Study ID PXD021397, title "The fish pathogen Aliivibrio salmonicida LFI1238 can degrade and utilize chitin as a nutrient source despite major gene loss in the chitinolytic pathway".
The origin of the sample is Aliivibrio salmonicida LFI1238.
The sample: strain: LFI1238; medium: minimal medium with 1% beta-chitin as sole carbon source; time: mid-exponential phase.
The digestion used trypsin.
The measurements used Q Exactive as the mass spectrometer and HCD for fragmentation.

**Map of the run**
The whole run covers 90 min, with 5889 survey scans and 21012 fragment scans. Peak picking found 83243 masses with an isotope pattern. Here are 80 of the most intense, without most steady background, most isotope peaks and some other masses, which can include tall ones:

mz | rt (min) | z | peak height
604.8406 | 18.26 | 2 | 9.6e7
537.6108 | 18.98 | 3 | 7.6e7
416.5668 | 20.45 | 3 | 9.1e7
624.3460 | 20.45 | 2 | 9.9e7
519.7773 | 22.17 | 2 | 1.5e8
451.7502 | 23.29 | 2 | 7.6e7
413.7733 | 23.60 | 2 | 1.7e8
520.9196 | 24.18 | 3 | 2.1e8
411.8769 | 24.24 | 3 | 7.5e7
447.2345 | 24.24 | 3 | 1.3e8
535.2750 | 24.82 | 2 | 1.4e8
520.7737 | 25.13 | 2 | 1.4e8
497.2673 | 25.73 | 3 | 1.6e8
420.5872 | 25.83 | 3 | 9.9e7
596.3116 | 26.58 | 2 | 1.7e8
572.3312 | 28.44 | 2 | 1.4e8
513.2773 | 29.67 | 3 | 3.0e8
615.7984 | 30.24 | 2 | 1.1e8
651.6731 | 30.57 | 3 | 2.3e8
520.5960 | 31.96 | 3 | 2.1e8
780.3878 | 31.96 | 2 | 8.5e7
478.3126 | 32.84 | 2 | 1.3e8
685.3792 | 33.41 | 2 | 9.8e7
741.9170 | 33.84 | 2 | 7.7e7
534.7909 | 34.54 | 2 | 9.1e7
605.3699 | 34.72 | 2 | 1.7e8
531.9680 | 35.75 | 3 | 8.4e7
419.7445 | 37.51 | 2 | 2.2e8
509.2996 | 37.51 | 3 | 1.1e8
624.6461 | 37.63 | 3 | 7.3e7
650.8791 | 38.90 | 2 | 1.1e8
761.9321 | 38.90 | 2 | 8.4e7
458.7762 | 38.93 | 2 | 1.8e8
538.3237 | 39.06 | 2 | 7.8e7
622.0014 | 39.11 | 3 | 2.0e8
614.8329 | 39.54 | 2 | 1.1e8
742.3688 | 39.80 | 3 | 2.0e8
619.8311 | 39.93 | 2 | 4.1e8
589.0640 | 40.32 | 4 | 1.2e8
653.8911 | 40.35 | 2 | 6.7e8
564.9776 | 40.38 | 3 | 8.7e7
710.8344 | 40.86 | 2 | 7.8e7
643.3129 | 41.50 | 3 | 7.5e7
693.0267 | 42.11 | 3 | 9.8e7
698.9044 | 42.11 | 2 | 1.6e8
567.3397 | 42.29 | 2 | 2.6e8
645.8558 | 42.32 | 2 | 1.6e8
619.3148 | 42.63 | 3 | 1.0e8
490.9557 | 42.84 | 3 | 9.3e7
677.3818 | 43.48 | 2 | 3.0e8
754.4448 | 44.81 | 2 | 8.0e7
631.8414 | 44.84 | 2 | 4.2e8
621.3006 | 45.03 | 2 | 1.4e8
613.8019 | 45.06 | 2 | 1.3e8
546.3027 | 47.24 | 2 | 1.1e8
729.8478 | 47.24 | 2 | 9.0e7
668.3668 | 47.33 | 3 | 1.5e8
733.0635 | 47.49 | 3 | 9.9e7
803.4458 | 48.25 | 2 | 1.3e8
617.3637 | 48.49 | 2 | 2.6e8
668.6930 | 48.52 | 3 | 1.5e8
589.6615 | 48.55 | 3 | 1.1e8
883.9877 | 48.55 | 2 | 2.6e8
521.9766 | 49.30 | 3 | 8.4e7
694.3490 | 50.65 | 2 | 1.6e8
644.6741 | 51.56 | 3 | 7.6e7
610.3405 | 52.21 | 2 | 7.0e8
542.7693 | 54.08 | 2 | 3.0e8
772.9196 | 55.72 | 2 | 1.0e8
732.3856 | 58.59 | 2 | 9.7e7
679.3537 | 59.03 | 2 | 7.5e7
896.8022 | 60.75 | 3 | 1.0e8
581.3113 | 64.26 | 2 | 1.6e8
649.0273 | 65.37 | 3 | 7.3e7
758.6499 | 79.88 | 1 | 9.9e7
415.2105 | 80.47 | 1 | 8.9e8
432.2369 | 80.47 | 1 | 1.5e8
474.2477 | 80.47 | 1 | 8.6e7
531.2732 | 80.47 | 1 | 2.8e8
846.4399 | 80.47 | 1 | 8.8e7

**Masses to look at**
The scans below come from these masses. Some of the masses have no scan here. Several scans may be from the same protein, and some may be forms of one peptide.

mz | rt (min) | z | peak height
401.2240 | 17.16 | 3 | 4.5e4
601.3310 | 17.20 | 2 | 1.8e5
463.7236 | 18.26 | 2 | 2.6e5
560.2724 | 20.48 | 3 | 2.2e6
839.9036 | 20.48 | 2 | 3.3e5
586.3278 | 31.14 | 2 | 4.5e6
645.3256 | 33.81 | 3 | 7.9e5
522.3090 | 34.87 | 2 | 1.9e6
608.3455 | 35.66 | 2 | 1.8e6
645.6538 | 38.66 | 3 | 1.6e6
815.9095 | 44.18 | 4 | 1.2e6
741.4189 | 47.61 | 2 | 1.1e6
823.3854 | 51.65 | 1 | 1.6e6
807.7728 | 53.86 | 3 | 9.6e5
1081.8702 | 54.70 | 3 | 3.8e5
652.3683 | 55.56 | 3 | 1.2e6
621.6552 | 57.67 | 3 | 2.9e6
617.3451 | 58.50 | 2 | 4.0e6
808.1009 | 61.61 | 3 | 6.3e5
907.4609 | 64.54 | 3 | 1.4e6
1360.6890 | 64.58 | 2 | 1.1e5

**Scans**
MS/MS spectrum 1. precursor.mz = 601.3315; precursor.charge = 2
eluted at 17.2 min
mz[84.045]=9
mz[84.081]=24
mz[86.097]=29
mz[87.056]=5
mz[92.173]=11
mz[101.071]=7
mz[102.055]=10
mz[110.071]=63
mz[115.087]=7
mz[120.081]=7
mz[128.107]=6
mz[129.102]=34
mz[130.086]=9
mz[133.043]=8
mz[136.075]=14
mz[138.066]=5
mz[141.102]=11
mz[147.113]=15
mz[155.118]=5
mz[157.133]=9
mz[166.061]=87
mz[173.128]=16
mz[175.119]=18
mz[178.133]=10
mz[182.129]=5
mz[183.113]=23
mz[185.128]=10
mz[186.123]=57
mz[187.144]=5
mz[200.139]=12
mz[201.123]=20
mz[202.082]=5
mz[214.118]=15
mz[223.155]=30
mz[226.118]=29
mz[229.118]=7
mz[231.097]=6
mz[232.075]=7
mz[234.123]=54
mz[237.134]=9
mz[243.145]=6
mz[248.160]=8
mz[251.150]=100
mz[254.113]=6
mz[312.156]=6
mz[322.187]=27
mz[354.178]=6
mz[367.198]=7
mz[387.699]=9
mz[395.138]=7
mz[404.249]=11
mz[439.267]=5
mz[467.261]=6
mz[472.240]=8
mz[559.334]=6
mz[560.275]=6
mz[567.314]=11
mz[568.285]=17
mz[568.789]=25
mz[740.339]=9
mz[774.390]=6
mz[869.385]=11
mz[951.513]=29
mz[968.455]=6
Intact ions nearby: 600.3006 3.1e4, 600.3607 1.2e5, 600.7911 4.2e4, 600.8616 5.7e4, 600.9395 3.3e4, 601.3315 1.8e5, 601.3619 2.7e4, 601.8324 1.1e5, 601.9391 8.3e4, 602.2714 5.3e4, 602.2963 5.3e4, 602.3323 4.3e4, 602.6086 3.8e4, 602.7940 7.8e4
Annotated peaks:
251.150  b2
110.071  imm. H
129.102  y1-H2O
223.155  a2
86.097  imm. L/I
951.513  y9
84.081  imm. K-NH3
147.113  y1
136.075  imm. Y
567.314  y5
404.249  y4
130.086  y1-NH3
248.160  y2
Sequence: IHPSSIYGVTK
Certainty: 99%
Lower-ranked matches: n/a
Protein: NAD dependent epimerase/dehydratase (VSAL_I3029, B6EHD6)

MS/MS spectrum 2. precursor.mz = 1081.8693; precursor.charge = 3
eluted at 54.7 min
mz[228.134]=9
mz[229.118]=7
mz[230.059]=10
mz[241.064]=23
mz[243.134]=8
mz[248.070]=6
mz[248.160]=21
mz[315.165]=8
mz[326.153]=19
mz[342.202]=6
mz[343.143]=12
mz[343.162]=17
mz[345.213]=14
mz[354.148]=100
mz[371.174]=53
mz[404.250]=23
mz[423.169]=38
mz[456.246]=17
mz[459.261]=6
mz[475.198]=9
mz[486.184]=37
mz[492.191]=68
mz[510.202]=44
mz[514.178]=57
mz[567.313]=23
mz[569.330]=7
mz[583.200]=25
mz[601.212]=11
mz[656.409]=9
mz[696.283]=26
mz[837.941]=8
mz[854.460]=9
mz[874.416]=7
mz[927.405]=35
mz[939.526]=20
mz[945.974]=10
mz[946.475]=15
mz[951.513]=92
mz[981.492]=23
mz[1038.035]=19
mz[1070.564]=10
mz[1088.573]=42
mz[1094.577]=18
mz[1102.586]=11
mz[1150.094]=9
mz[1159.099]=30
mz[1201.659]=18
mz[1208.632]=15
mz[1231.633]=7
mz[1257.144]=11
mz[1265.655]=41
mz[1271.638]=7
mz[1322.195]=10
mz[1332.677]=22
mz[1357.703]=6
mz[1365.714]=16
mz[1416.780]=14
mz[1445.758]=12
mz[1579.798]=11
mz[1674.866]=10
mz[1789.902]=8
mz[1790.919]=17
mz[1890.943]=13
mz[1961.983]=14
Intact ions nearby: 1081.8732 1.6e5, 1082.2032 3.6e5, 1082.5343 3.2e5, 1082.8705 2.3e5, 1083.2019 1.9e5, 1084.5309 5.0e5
Compared with scan 1, the neutral mass is about 2041.94 Da heavier. Recurring here: that scan's y2, y4, y5 and y9.
Annotated peaks:
354.148  b3
951.513  y9
514.178  b4
371.174  internal-PLC(cam)
1088.573  y10
1265.655  y23^2
486.184  a4
927.405  b8
1159.099  y21^2
696.283  b6-H2O
583.200  b5-H2O
981.492  y18^2
404.250  y4
241.064  b2
567.313  y5
248.160  y2
1038.035  y19^2
326.153  a3
1094.577  y20^2
1201.659  y11
456.246  internal-INVE
1790.919  y16 iso1
343.162  internal-NVE
1365.714  y25^2
1208.632  y22^2
946.475  y17^2 iso1
1961.983  y18
1416.780  y13
1890.943  y17
1257.144  y23-NH3^2
601.212  b5
945.974  y17^2
1322.195  y24^2
1070.564  y10-H2O
230.059  internal-C(cam)S-H2O
1674.866  y15
1150.094  y21-H2O^2
854.460  y8
475.198  internal-C(cam)SIN
228.134  internal-IN
243.134  internal-EL
1789.902  y16
315.165  internal-SIN
837.941  y15^2
229.118  internal-VE
342.202  internal-VEL
248.070  internal-C(cam)S
Sequence: C(pyrocam)PLC(cam)SINVELLATDEESKIHPSSIYGVTK
Certainty: 75%
Lower-ranked matches: anything else, 25%
Protein: NAD dependent epimerase/dehydratase (VSAL_I3029, B6EHD6), if the peptide is right

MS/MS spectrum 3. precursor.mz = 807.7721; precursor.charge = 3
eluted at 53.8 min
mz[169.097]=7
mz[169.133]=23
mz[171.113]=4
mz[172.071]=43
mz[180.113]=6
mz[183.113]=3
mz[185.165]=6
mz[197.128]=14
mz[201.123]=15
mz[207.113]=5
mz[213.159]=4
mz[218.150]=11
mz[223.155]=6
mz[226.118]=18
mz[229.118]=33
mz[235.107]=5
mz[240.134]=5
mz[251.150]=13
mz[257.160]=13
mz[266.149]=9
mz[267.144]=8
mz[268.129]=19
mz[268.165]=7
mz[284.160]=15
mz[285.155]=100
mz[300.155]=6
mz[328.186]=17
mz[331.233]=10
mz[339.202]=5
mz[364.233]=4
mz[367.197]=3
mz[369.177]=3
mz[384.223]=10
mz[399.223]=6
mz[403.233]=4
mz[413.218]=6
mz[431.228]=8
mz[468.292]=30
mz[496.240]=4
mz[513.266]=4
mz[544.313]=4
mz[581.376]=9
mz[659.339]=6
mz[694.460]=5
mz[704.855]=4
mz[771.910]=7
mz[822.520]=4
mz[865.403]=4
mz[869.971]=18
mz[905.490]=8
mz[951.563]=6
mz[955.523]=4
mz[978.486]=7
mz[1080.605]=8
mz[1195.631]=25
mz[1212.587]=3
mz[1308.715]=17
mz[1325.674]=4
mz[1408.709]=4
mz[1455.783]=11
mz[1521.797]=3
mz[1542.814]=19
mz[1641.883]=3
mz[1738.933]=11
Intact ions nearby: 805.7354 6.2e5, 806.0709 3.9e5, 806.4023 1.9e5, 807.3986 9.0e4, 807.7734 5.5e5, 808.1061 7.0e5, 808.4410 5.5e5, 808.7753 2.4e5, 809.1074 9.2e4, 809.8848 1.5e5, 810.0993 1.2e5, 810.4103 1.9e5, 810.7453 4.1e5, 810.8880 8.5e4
Annotated peaks:
285.155  b3
172.071  b2
229.118  internal-VE
468.292  y4
1195.631  y10
169.133  internal-PV-CO
1542.814  y13
268.129  b3-NH3
869.971  y15^2
1308.715  y11
328.186  internal-VEV
284.160  internal-PVS
201.123  y2-NH3
197.128  internal-PV
257.160  a3
251.150  internal-IH
1738.933  y15
218.150  y2
1455.783  y12
331.233  y3
384.223  b4
266.149  internal-PVS-H2O
581.376  y5
1080.605  y9
267.144  b3-H2O
905.490  y16^2
431.228  internal-PVSF
169.097  internal-AP
771.910  y13^2
268.165  internal-VAP
300.155  internal-EVA
185.165  internal-LV-CO
951.563  y8
659.339  internal-PVSFID
223.155  internal-IH-CO
399.223  internal-GLVE
694.460  y6
207.113  internal-SF-CO
235.107  internal-SF
822.520  y7
544.313  internal-PVSFI
171.113  internal-GL
213.159  internal-LV
364.233  internal-LIH
513.266  b5
496.240  b5-NH3
1641.883  y14
367.197  b4-NH3
Sequence: NGLVEVAPVSFIDEEQLIHIAK
Certainty: 99%
Lower-ranked matches: n/a
Protein: Type II/IV secretion system protein, ATP binding domain (tadA, B6EQZ6)

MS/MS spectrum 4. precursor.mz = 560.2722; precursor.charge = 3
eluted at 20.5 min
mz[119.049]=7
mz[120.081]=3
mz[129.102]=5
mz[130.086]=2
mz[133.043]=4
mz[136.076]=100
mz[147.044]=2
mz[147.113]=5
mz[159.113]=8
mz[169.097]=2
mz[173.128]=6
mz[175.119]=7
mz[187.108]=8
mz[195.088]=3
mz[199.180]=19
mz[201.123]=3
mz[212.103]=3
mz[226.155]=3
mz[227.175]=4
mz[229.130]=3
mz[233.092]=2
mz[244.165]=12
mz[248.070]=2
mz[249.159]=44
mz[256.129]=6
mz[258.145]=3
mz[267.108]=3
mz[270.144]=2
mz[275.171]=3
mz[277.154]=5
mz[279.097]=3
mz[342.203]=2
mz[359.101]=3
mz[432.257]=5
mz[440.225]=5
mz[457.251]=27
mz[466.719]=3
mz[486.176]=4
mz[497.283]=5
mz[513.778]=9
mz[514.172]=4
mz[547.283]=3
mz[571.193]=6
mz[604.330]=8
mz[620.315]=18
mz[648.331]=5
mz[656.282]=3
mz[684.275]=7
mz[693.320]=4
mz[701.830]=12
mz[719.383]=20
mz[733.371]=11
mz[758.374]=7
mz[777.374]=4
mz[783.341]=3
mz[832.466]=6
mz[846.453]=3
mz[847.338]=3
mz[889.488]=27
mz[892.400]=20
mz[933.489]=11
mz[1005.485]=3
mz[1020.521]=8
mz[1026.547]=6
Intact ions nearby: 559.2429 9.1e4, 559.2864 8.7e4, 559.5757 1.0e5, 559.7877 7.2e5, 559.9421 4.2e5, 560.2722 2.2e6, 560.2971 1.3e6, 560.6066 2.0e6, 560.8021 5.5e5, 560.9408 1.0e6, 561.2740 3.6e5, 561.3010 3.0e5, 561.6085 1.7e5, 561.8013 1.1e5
Annotated peaks:
136.076  imm. Y
249.159  a2
889.488  y8
457.251  y4
719.383  y6
620.315  y5
701.830  y12^2
513.778  y9^2
175.119  y1
758.374  y13^2
832.466  y7
1026.547  y9
277.154  b2
440.225  y4-NH3
133.043  imm. C(cam)
514.172  internal-C(cam)SEH
693.320  y12-NH3^2
195.088  internal-HG
229.130  y4^2
847.338  b7
212.103  internal-PN
267.108  internal-EH
248.070  internal-C(cam)S
Sequence: YLC(cam)SEHGIVYPNAR
Certainty: 99%
Lower-ranked matches: n/a
Protein: NAD dependent epimerase/dehydratase (VSAL_I3029, B6EHD6)
Further peaks fit a co-eluting peptide: LLDETDTVGR (2+), giving b2 227.175, b3 342.203, y4 432.257, y5 547.283, y6 648.331, y7 777.374, y8 892.400, y9 1005.485

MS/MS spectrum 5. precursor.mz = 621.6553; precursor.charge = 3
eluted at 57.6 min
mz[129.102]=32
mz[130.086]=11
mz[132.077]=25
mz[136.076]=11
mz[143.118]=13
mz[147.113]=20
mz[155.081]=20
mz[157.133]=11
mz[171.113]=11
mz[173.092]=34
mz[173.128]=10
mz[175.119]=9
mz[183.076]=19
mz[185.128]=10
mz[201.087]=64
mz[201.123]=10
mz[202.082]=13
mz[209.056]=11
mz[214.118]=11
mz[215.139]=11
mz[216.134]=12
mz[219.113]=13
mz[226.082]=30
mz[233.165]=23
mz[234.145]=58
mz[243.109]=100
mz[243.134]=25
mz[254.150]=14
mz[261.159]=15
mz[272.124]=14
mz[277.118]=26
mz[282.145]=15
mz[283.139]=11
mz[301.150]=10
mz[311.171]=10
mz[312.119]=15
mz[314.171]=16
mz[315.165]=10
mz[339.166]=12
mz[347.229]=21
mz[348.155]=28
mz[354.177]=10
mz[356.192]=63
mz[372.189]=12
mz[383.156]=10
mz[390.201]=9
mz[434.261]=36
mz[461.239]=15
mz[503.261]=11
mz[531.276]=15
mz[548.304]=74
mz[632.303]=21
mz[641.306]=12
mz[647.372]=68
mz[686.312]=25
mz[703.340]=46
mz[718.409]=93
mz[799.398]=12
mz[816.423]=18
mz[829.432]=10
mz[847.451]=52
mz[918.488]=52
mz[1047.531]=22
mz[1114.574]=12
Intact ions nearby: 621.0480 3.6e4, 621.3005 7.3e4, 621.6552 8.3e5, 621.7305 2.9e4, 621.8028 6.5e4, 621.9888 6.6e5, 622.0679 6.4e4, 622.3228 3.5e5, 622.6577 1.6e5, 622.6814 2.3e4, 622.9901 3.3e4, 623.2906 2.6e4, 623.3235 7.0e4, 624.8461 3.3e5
Annotated peaks:
243.109  b2
718.409  y7
548.304  y5
647.372  y6
201.087  internal-EA
356.192  b3
234.145  y2
847.451  y8
918.488  y9
703.340  b6
434.261  y4
173.092  internal-EA-CO
129.102  y1-H2O
226.082  b2-NH3
348.155  internal-FEA
277.118  internal-FE
243.134  internal-LE
686.312  b6-NH3
233.165  internal-IF-CO
1047.531  y10
347.229  y3
632.303  b5
147.113  y1
183.076  internal-EA-H2O
816.423  b7
314.171  internal-EAL
461.239  internal-IFEA
261.159  internal-IF
531.276  y5-NH3
272.124  internal-AEA
143.118  internal-AV-CO
202.082  internal-NS
216.134  y2-H2O
799.398  b7-NH3
339.166  b3-NH3
372.189  internal-AVNS
503.261  b4
215.139  internal-LE-CO
130.086  y1-NH3
214.118  internal-VN
157.133  internal-AL-CO
171.113  internal-AV
283.139  internal-VNS-H2O
185.128  internal-AL
201.123  internal-SL
173.128  internal-SL-CO
301.150  internal-VNS
315.165  internal-NSL
390.201  internal-IFE
Sequence: NQIFEALEAEAVNSLSK
Certainty: 99%
Lower-ranked matches: n/a
Protein: Type II/IV secretion system protein, ATP binding domain (tadA, B6EQZ6)

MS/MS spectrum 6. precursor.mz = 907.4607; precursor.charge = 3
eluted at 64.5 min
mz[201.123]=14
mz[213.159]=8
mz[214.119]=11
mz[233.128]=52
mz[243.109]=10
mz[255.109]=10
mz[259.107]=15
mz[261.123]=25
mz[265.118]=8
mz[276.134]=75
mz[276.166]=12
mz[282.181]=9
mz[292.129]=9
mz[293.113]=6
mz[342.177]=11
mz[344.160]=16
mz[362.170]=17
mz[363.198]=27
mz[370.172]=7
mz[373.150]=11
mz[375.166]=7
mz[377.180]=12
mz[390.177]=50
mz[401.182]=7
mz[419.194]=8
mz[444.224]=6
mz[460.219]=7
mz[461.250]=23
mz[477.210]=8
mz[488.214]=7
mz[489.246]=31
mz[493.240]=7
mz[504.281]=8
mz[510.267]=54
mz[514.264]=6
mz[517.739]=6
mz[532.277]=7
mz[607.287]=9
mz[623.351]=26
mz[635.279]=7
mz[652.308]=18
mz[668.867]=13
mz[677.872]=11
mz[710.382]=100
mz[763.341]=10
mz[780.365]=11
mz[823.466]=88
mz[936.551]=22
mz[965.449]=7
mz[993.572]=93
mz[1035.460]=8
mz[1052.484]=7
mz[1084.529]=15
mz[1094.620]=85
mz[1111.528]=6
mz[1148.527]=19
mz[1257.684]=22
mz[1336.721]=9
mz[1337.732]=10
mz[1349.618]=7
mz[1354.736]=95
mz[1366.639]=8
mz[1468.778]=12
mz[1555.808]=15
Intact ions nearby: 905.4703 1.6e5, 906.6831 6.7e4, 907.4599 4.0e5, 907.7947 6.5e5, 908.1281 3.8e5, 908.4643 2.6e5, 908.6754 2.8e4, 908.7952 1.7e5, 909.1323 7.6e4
Annotated peaks:
710.382  y6
1354.736  y12
993.572  y9
823.466  y7
1094.620  y10
276.134  b2
510.267  y4
233.128  internal-PY-CO
390.177  b3
489.246  b4
363.198  y3
623.351  y5
261.123  internal-PY
461.250  a4
1257.684  y11
936.551  y8
1148.527  b11-NH3
652.308  b5
362.170  internal-PYT
344.160  internal-PYT-H2O
1555.808  y14
259.107  b2-NH3
201.123  internal-SL
668.867  y12-H2O^2
377.180  internal-NVY
1468.778  y13
276.166  y2
214.119  internal-NV
780.365  b7
677.872  y12^2
373.150  b3-NH3
342.177  internal-QNV
763.341  b7-NH3
243.109  internal-QN
1337.732  y12-H2O iso1
292.129  internal-YGA
1336.721  y12-H2O
1035.460  b10-NH3
1366.639  b13
265.118  internal-YT
419.194  internal-PYTG
493.240  y4-NH3
1052.484  b10
965.449  b9
532.277  internal-PYTGI
635.279  b5-NH3
375.166  internal-NPY
1349.618  b13-NH3
Sequence: FQNVYGAGQSLSNPYTGILSIFSTR
Certainty: 99%
Lower-ranked matches: n/a
Protein: NAD dependent epimerase/dehydratase (VSAL_I3029, B6EHD6)

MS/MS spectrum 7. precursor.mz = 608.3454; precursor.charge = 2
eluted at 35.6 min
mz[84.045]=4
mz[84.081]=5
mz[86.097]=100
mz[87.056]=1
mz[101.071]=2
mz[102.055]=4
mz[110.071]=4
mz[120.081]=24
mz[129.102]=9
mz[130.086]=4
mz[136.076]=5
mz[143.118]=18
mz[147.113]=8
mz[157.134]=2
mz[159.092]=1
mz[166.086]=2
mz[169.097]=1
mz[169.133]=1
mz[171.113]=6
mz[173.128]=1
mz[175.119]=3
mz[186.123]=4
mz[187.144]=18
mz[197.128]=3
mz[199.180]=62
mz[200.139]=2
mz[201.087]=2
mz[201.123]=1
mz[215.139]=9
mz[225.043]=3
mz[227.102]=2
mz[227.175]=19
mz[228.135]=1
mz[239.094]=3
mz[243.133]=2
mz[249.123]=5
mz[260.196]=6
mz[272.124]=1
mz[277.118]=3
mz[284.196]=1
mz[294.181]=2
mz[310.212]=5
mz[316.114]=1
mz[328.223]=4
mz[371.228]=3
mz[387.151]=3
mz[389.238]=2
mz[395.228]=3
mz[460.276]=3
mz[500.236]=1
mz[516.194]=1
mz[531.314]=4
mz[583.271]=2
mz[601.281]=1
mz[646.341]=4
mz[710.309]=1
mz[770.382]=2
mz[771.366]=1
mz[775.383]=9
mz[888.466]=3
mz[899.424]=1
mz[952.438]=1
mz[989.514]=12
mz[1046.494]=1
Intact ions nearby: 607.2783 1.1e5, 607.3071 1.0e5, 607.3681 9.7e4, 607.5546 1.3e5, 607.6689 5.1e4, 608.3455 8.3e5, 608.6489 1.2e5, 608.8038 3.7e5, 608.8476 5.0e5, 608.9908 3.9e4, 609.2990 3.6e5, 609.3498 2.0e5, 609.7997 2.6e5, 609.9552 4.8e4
Annotated peaks:
86.097  imm. L/I
199.180  a2
227.175  b2
187.144  internal-IT-CO
989.514  y9
775.383  y7
129.102  y1-H2O
215.139  internal-IT
147.113  y1
260.196  y2
310.212  b3-H2O
84.081  imm. K-NH3
531.314  y5
130.086  y1-NH3
328.223  b3
84.045  imm. E-H2O
646.341  y6
102.055  imm. E
197.128  internal-IT-H2O
888.466  y8
460.276  y4
371.228  y3-H2O
387.151  internal-EDAA
201.087  internal-AE
389.238  y3
243.133  internal-IE
316.114  internal-EDA
272.124  internal-AAE
Sequence: IITIEDAAELK
Certainty: 99%
Lower-ranked matches: n/a
Protein: Type II/IV secretion system protein, ATP binding domain (tadA, B6EQZ6)
Further peaks fit a co-eluting peptide: AVFENFNTFK (2+), giving b2 171.113, y2 294.181, y3 395.228, y6 770.382, y7 899.424, y8 1046.494

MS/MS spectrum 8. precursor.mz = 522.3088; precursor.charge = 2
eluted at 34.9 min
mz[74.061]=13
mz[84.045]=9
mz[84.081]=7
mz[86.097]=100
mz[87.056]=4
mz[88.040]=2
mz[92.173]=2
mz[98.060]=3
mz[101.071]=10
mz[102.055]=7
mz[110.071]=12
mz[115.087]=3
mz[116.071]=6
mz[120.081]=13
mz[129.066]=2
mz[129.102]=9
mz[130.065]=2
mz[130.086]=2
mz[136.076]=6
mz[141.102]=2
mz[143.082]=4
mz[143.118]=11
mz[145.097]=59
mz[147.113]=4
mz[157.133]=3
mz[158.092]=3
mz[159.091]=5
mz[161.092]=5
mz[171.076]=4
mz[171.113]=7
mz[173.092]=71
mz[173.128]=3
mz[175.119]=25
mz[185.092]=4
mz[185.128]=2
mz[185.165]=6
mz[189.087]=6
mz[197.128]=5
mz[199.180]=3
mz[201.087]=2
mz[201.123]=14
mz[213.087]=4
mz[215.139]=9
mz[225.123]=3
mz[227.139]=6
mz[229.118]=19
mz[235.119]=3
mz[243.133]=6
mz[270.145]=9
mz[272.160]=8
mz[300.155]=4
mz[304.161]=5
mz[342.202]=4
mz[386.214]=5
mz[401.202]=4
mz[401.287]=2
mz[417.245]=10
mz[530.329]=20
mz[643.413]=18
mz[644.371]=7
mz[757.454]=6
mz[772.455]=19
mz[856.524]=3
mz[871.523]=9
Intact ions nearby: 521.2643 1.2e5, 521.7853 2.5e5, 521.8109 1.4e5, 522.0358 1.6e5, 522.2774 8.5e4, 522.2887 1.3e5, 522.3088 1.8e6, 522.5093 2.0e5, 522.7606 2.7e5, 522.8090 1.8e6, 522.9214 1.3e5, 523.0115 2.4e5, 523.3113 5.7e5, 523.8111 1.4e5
Annotated peaks:
86.097  imm. L/I
173.092  b2
145.097  a2
175.119  y1
530.329  y4
229.118  internal-VE
772.455  y6
643.413  y5
201.123  internal-VE-CO
74.061  a1
143.118  internal-AV-CO
417.245  y3
84.045  imm. E-H2O
215.139  internal-EI-CO
871.523  y7
272.160  b3
171.113  internal-AV
102.055  imm. E
243.133  internal-EI
304.161  y2
401.202  b4
300.155  internal-AVE
342.202  internal-VEI
158.092  y1-NH3
225.123  internal-EI-H2O
Sequence: TAVEILLER
Certainty: 99%
Lower-ranked matches: n/a
Protein: HTH-type transcriptional repressor PurR (purR, B6EH86)

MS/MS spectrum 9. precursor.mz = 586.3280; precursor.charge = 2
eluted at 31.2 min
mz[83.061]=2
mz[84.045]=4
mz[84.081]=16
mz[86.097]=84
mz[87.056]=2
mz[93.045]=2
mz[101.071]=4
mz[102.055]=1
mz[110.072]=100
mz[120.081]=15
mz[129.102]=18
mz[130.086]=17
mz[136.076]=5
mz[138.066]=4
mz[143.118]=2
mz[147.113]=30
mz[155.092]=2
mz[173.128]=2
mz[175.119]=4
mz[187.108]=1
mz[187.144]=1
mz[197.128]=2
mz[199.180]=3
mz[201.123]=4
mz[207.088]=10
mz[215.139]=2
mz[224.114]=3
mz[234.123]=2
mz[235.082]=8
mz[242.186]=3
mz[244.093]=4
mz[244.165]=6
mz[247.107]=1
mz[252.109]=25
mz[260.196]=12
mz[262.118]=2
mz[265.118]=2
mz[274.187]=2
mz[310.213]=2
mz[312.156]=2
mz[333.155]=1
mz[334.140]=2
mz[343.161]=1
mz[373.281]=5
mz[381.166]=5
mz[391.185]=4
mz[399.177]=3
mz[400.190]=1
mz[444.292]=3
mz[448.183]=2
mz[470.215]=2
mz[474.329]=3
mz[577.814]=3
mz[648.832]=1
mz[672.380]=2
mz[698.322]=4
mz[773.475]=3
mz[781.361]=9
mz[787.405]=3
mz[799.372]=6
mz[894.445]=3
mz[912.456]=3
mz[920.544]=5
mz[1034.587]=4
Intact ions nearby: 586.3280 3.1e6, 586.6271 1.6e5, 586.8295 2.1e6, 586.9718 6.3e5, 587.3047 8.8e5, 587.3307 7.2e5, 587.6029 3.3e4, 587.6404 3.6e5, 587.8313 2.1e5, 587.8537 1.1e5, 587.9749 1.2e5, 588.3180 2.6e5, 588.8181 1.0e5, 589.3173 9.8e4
Annotated peaks:
110.072  imm. H
86.097  imm. L/I
147.113  y1
252.109  b2
129.102  y1-H2O
130.086  y1-NH3
84.081  imm. K-NH3
120.081  imm. F
260.196  y2
781.361  b7-H2O
235.082  b2-NH3
799.372  b7
381.166  b3-H2O
920.544  y8
373.281  y3
391.185  b7-H2O^2
1034.587  y9
698.322  b6
912.456  b8
894.445  b8-H2O
474.329  y4
242.186  y2-H2O
399.177  b3
224.114  a2
577.814  precursor-NH3^2
773.475  y7
262.118  internal-NF
234.123  internal-NF-CO
215.139  internal-LT
197.128  internal-LT-H2O
334.140  internal-FAD
470.215  b4
448.183  internal-NFAD
87.056  imm. N
400.190  b7^2
187.144  internal-LT-CO
333.155  internal-NFA
Sequence: HNFADLTLIK
Certainty: 99%
Lower-ranked matches: n/a
Protein: NAD dependent epimerase/dehydratase (VSAL_I3029, B6EHD6)

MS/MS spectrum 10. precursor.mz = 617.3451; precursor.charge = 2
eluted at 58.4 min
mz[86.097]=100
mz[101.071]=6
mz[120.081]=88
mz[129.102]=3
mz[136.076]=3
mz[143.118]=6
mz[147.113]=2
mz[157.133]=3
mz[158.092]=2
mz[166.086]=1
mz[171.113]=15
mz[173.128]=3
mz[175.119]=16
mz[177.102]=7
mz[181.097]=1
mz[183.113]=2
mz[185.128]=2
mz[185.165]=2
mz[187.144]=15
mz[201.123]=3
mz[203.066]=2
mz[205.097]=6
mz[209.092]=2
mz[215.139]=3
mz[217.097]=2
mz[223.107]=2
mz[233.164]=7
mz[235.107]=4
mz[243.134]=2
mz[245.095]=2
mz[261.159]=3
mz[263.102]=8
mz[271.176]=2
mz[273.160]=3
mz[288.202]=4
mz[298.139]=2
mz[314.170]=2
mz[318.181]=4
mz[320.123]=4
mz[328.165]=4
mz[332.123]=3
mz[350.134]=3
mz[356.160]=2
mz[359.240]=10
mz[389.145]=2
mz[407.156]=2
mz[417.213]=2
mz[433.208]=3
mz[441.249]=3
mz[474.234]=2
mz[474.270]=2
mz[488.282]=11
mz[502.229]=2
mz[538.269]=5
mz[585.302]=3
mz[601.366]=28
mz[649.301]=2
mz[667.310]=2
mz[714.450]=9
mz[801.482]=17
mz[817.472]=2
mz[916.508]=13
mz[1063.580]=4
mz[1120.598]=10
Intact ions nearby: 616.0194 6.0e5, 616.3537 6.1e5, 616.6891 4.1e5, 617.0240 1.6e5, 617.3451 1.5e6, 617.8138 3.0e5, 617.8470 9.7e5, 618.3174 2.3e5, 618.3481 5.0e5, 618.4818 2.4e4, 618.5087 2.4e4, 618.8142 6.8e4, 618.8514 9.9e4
Annotated peaks:
86.097  imm. L/I
120.081  imm. F
601.366  y5
801.482  y7
175.119  y1
171.113  b2
916.508  y8
488.282  y4
359.240  y3
1120.598  y10
714.450  y6
263.102  internal-FD
177.102  internal-GF-CO
143.118  a2
205.097  internal-GF
235.107  internal-FD-CO
320.123  internal-GFD
288.202  y2
1063.580  y9
318.181  b3
173.128  internal-SI-CO
433.208  b4
157.133  internal-AI-CO
201.123  internal-SI
350.134  internal-FDS
332.123  internal-FDS-H2O
215.139  internal-LE-CO
271.176  y2-NH3
407.156  internal-GFDS
158.092  y1-NH3
314.170  internal-LEA
185.128  internal-AI
502.229  b5-H2O
243.134  internal-LE
183.113  internal-SI-H2O
203.066  internal-DS
Sequence: IGFDSILEAIR
Certainty: 99%
Lower-ranked matches: n/a
Protein: Uncharacterized protein (VSAL_I1593, B6ELW0)

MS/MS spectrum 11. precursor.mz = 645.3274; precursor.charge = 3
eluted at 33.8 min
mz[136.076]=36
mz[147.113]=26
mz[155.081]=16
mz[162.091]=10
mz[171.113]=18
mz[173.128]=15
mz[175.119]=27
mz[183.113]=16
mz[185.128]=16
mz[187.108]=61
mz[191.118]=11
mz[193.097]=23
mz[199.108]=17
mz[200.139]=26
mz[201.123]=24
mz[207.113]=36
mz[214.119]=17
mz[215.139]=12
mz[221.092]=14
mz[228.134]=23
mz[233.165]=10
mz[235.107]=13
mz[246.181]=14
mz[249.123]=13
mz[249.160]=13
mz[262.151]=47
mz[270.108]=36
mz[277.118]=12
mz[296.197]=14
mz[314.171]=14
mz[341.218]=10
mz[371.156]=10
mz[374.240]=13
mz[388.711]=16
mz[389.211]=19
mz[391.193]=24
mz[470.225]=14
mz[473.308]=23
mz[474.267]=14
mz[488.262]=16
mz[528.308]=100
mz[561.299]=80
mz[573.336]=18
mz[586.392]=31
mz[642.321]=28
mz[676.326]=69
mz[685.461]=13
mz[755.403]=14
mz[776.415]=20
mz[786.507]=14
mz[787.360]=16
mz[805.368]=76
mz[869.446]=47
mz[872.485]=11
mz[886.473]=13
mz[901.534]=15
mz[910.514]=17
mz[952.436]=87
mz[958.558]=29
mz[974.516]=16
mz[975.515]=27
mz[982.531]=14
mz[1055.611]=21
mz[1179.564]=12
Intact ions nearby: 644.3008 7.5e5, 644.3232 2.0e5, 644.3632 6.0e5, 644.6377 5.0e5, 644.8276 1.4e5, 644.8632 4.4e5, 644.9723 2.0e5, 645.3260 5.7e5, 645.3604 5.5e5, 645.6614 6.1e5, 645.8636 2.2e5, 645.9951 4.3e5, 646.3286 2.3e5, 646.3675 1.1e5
Annotated peaks:
952.436  y8
561.299  y5
805.368  y7
676.326  y6
262.151  y2
869.446  b8
642.321  b6
175.119  y1
391.193  y3
787.360  y7-H2O
982.531  b9
755.403  b7
1179.564  y10
341.218  internal-INI
Sequence: IKNGNDINIFEDGLESR
Certainty: 99%
Lower-ranked matches: n/a
Protein: NAD dependent epimerase/dehydratase (VSAL_I3029, B6EHD6)
Further peaks fit a co-eluting peptide: FSPGDTVIVQVK (2+), giving y1 147.113, b2 235.107, y2 246.181, y3 374.240, y4 473.308, y5 586.392, y6 685.461, y7 786.507, y8 901.534, y9 958.558, y10 1055.611

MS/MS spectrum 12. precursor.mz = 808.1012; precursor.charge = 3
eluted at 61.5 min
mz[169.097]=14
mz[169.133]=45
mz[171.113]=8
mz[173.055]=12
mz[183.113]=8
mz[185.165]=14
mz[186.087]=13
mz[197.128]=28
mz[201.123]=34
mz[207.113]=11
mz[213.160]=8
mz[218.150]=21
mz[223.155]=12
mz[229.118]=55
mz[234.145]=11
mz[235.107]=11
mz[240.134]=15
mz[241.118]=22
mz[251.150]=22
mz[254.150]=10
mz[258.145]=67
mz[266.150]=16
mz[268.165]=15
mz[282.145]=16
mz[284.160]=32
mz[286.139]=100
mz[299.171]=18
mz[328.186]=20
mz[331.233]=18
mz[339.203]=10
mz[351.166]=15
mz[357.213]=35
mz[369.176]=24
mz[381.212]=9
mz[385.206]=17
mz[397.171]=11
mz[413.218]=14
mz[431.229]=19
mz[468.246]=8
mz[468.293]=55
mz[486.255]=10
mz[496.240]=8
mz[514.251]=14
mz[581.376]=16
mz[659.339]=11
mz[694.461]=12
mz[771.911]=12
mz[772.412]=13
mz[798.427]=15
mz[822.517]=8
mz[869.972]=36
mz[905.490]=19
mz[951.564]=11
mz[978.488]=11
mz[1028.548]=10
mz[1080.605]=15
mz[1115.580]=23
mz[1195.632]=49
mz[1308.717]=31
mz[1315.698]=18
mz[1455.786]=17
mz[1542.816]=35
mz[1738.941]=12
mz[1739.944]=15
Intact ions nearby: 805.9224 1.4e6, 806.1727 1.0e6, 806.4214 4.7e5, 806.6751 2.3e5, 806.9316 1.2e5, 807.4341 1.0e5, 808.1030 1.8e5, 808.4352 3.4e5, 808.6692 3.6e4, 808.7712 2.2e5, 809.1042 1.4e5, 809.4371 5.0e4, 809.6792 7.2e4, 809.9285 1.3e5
Against scan 3, this peptide measures about 0.99 Da heavier. Recurring here: scan 3's y10, y11, y12, y13, y13^2, y15, y15^2 and y16^2. Shifted by that mass: that scan's b2 to 173.055, b3 to 286.139, b4 to 385.206, b5 to 514.251.
Annotated peaks:
286.139  b3
258.145  a3
468.293  y4
229.118  internal-VE
1195.632  y10
169.133  internal-PV-CO
869.972  y15^2
357.213  a4
1542.816  y13
201.123  y2-NH3
284.160  internal-PVS
1308.717  y11
197.128  internal-PV
251.150  internal-IH
218.150  y2
328.186  internal-VEV
905.490  y16^2
431.229  internal-PVSF
331.233  y3
385.206  b4
1455.786  y12
581.376  y5
266.150  internal-PVS-H2O
1739.944  y15 iso1
1080.605  y9
268.165  internal-VAP
514.251  b5
169.097  internal-AP
185.165  internal-LV-CO
772.412  y13^2 iso1
694.461  y6
223.155  internal-IH-CO
771.911  y13^2
1738.941  y15
173.055  b2
235.107  internal-SF
659.339  internal-PVSFID
207.113  internal-SF-CO
951.564  y8
486.255  a5
213.160  internal-LV
496.240  b5-H2O
822.517  y7
171.113  internal-GL
Sequence: N(deam)GLVEVAPVSFIDEEQLIHIAK
Certainty: 95%
Lower-ranked matches: n/a
Protein: Type II/IV secretion system protein, ATP binding domain (tadA, B6EQZ6)

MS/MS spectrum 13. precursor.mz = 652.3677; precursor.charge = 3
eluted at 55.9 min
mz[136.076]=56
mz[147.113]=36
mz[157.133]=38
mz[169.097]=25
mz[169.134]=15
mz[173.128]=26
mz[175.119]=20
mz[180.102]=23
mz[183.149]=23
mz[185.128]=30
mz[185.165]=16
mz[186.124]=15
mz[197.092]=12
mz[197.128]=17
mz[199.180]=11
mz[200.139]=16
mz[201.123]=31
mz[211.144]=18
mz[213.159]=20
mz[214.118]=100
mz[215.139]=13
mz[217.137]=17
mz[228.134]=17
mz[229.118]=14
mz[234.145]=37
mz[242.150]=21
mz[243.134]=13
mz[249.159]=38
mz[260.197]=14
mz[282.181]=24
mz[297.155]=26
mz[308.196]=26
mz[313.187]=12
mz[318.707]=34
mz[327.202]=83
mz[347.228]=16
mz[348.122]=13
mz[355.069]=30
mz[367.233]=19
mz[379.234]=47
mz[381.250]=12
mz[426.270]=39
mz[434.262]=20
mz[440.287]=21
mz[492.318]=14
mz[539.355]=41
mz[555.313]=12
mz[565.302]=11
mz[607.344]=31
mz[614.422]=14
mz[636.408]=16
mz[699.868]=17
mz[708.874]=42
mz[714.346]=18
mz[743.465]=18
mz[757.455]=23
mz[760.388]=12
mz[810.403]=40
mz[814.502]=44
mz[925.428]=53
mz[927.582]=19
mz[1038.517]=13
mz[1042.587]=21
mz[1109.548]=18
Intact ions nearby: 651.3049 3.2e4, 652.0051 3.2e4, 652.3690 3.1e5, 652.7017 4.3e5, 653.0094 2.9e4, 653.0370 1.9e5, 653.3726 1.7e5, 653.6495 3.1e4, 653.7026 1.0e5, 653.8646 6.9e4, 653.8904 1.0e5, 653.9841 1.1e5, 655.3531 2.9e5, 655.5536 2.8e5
Annotated peaks:
214.118  b2
327.202  b3
925.428  y9
379.234  internal-PPIA
708.874  y14^2
539.355  b5
810.403  y8
426.270  b4
234.145  y2
147.113  y1
607.344  internal-PPIAID
308.196  internal-IPP
282.181  internal-PIA
440.287  internal-NIVI
434.262  y4
1109.548  y11
699.868  y14-H2O^2
636.408  b6
347.228  y3
186.124  a2
492.318  internal-PPIAI
1038.517  y10
197.092  b2-NH3
565.302  y5
Sequence: VNIVIPPIAIDGTSMSISK
Certainty: 99%
Lower-ranked matches: n/a
Protein: Type II/IV secretion system protein, ATP binding domain (tadA, B6EQZ6)
Further peaks fit a co-eluting peptide: LATMDLSPAQIAEIQLIK (3+), giving b2 185.128, y2 260.197, y5 614.422, y6 743.465, y7 814.502, y8 927.582

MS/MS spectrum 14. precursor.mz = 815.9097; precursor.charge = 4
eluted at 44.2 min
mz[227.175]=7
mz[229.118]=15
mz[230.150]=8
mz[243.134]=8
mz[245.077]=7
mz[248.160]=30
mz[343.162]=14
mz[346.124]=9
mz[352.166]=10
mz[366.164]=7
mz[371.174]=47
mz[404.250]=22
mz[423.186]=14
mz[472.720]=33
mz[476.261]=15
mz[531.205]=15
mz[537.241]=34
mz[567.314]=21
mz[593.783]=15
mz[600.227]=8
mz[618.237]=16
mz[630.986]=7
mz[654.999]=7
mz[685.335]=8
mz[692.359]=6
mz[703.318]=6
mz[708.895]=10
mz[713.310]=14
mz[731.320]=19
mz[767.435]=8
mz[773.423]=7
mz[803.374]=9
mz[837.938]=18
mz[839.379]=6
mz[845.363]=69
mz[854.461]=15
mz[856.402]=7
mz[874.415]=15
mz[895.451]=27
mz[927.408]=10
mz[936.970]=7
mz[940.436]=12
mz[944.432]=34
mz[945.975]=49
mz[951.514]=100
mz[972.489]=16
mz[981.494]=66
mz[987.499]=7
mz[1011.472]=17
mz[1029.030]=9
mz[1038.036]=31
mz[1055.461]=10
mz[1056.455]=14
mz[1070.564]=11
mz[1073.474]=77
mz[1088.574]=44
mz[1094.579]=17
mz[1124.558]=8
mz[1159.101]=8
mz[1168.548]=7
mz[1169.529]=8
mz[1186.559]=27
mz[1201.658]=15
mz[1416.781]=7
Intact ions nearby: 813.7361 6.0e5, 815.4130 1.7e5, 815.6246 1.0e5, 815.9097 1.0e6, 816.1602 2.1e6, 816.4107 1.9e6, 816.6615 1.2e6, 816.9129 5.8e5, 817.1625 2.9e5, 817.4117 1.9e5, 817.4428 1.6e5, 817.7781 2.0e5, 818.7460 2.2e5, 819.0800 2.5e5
Relative to scan 1, this peptide measures about 2058.96 Da heavier. Recurring here: scan 1's y2, y4, y5 and y9.
Annotated peaks:
951.514  y9
1073.474  b9
845.363  b7
981.494  y18^2
945.975  y17^2
371.174  b3
1088.574  y10
944.432  b8
1038.036  y19^2
248.160  y2
1186.559  b10
895.451  y16^2
404.250  y4
567.314  y5
731.320  b6
837.938  y15^2
1094.579  y20^2
618.237  b5
972.489  y18-H2O^2
229.118  internal-VE
531.205  b4
1201.658  y11
476.261  y9^2
854.461  y8
343.162  internal-NVE
713.310  b6-H2O
1056.455  b9-NH3
1070.564  y10-H2O
1055.461  b9-H2O
708.895  y13^2
927.408  b8-NH3
346.124  internal-TDE
1029.030  y19-H2O^2
1159.101  y21^2
243.134  internal-EL
230.150  y2-H2O
600.227  b5-H2O
767.435  y7
1169.529  b10-NH3
685.335  internal-PLC(cam)SIN
1168.548  b10-H2O
773.423  y14^2
630.986  y17^3
227.175  internal-LL
1416.781  y13
245.077  internal-DE
936.970  y17-H2O^2
692.359  y19^3
Sequence: C(cam)PLC(cam)SINVELLATDEESKIHPSSIYGVTK
Certainty: 90%
Lower-ranked matches: PC(cam)LC(cam)SINVELLATDEESKIHPSSIYGVTK, 5%
Protein: NAD dependent epimerase/dehydratase (VSAL_I3029, B6EHD6)

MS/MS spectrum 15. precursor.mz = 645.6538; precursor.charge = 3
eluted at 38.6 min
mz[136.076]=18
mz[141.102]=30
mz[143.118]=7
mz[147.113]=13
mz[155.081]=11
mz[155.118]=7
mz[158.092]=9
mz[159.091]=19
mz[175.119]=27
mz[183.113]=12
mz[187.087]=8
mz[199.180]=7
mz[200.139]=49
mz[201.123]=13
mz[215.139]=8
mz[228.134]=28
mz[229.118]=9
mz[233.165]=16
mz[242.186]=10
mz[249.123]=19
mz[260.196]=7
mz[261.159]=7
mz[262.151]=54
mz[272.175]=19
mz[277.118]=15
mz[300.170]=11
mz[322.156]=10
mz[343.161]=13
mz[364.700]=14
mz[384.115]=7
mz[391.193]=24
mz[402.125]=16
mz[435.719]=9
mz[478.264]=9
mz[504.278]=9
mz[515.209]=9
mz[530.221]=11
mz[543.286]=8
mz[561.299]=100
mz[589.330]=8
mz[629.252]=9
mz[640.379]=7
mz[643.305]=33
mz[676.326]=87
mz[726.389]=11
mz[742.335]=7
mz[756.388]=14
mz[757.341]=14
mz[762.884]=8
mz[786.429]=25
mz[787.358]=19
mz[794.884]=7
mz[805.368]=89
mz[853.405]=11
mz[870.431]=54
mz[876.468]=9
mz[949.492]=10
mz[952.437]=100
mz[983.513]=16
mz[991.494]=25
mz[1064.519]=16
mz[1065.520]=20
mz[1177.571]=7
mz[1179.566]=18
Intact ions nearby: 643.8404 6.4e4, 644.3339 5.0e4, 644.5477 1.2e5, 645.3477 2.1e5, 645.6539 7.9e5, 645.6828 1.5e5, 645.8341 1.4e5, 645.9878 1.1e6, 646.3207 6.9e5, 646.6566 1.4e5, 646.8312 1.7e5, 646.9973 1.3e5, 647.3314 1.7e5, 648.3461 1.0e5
Relative to scan 11, this peptide measures about 0.98 Da heavier. The peaks in common include scan 11's y1, y2, y3, y5, y6, y7, y8 and y10. Shifted by that mass: that scan's b6 to 643.305, b7 to 756.388, b8 to 870.431, b9 to 983.513.
Annotated peaks:
561.299  y5
952.437  y8
805.368  y7
676.326  y6
262.151  y2
870.431  b8
200.139  internal-IN-CO
643.305  b6
228.134  internal-IN
175.119  y1
391.193  y3
1065.520  y9
787.358  y7-H2O
249.123  internal-FE-CO
1179.566  y10
233.165  internal-IF-CO
983.513  b9
402.125  internal-N(deam)GND
277.118  internal-FE
756.388  b7
343.161  internal-NDI
201.123  internal-DI-CO
853.405  b8-NH3
322.156  b6^2
242.186  b2
504.278  y4
229.118  internal-DI
158.092  y1-NH3
435.719  b8^2
543.286  y5-H2O
261.159  internal-IF
Sequence: IKN(deam)GNDINIFEDGLESR
Certainty: 80%
Lower-ranked matches: IKNGN(deam)DINIFEDGLESR, 15%
Protein: NAD dependent epimerase/dehydratase (VSAL_I3029, B6EHD6)

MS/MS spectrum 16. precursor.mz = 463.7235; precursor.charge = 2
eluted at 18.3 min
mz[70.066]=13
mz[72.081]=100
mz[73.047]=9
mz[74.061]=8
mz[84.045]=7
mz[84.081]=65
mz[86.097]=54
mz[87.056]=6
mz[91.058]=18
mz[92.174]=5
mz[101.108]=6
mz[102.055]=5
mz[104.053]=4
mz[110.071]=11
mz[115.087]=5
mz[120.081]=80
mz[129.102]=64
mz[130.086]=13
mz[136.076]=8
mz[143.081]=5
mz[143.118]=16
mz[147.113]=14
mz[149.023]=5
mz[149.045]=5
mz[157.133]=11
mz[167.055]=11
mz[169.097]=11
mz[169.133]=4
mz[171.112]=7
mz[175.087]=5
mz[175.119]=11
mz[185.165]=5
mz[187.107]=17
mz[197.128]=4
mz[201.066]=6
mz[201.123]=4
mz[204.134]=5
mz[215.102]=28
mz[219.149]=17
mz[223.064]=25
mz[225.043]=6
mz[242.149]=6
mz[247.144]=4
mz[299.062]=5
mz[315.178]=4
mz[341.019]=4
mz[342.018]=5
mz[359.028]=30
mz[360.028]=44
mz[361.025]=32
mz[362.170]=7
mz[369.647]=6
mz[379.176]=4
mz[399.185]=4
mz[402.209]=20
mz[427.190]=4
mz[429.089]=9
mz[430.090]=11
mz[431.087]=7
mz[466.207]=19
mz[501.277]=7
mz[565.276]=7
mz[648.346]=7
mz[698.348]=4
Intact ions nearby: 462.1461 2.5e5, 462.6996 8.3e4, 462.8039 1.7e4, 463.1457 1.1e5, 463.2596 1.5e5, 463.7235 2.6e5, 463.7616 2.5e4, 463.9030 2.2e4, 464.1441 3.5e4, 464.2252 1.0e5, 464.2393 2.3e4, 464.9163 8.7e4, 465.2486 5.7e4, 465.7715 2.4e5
Annotated peaks:
72.081  imm. V
120.081  imm. F
215.102  b2
402.209  y4-CH4SO
466.207  y4
187.107  a2
175.119  y1
648.346  y6-CH4SO
565.276  y5
362.170  b3
501.277  y5-CH4SO
104.053  imm. M
315.178  y3-CH4SO
379.176  y3
Sequence: VDFVSGM(ox)R
Certainty: 99%
Lower-ranked matches: n/a
Protein: NAD dependent epimerase/dehydratase (VSAL_I3029, B6EHD6)

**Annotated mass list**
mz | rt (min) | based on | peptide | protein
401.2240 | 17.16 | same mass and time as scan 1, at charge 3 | IHPSSIYGVTK | NAD dependent epimerase/dehydratase (B6EHD6)
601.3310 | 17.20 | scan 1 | IHPSSIYGVTK | NAD dependent epimerase/dehydratase (B6EHD6)
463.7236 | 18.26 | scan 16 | VDFVSGM(ox)R | NAD dependent epimerase/dehydratase (B6EHD6)
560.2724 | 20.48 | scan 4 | YLC(cam)SEHGIVYPNAR | NAD dependent epimerase/dehydratase (B6EHD6)
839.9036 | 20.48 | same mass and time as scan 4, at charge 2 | YLC(cam)SEHGIVYPNAR | NAD dependent epimerase/dehydratase (B6EHD6)
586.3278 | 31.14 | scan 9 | HNFADLTLIK | NAD dependent epimerase/dehydratase (B6EHD6)
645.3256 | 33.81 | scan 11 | IKNGNDINIFEDGLESR | NAD dependent epimerase/dehydratase (B6EHD6)
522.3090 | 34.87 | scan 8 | TAVEILLER | purR
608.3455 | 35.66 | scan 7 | IITIEDAAELK | tadA
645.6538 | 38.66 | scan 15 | IKN(deam)GNDINIFEDGLESR (site uncertain) | NAD dependent epimerase/dehydratase (B6EHD6)
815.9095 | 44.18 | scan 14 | C(cam)PLC(cam)SINVELLATDEESKIHPSSIYGVTK | NAD dependent epimerase/dehydratase (B6EHD6)
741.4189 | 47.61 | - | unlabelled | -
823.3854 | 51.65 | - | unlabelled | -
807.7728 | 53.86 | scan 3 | NGLVEVAPVSFIDEEQLIHIAK | tadA
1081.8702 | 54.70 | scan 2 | C(pyrocam)PLC(cam)SINVELLATDEESKIHPSSIYGVTK (uncertain) | NAD dependent epimerase/dehydratase (B6EHD6), if the peptide is right
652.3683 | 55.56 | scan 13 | VNIVIPPIAIDGTSMSISK | tadA
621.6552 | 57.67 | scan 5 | NQIFEALEAEAVNSLSK | tadA
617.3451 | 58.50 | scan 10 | IGFDSILEAIR | Uncharacterized protein (B6ELW0)
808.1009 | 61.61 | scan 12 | N(deam)GLVEVAPVSFIDEEQLIHIAK | tadA
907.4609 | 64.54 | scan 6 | FQNVYGAGQSLSNPYTGILSIFSTR | NAD dependent epimerase/dehydratase (B6EHD6)
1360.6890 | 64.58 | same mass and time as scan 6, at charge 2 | FQNVYGAGQSLSNPYTGILSIFSTR | NAD dependent epimerase/dehydratase (B6EHD6)

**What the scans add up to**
- Scans 1, 4, 6, 9, 11, 14, 15 and 16: 7 peptides of NAD dependent epimerase/dehydratase (VSAL_I3029, B6EHD6). These scans cover residues 138-151, 165-193, 216-257, 323-332 and 341-348 of its 378 residues. Scan 2 may belong here too.
- Scans 3, 5, 7, 12 and 13: 4 peptides of Type II/IV secretion system protein, ATP binding domain (tadA, B6EQZ6). These scans cover residues 13-29, 98-119, 146-164 and 226-236 of its 428 residues.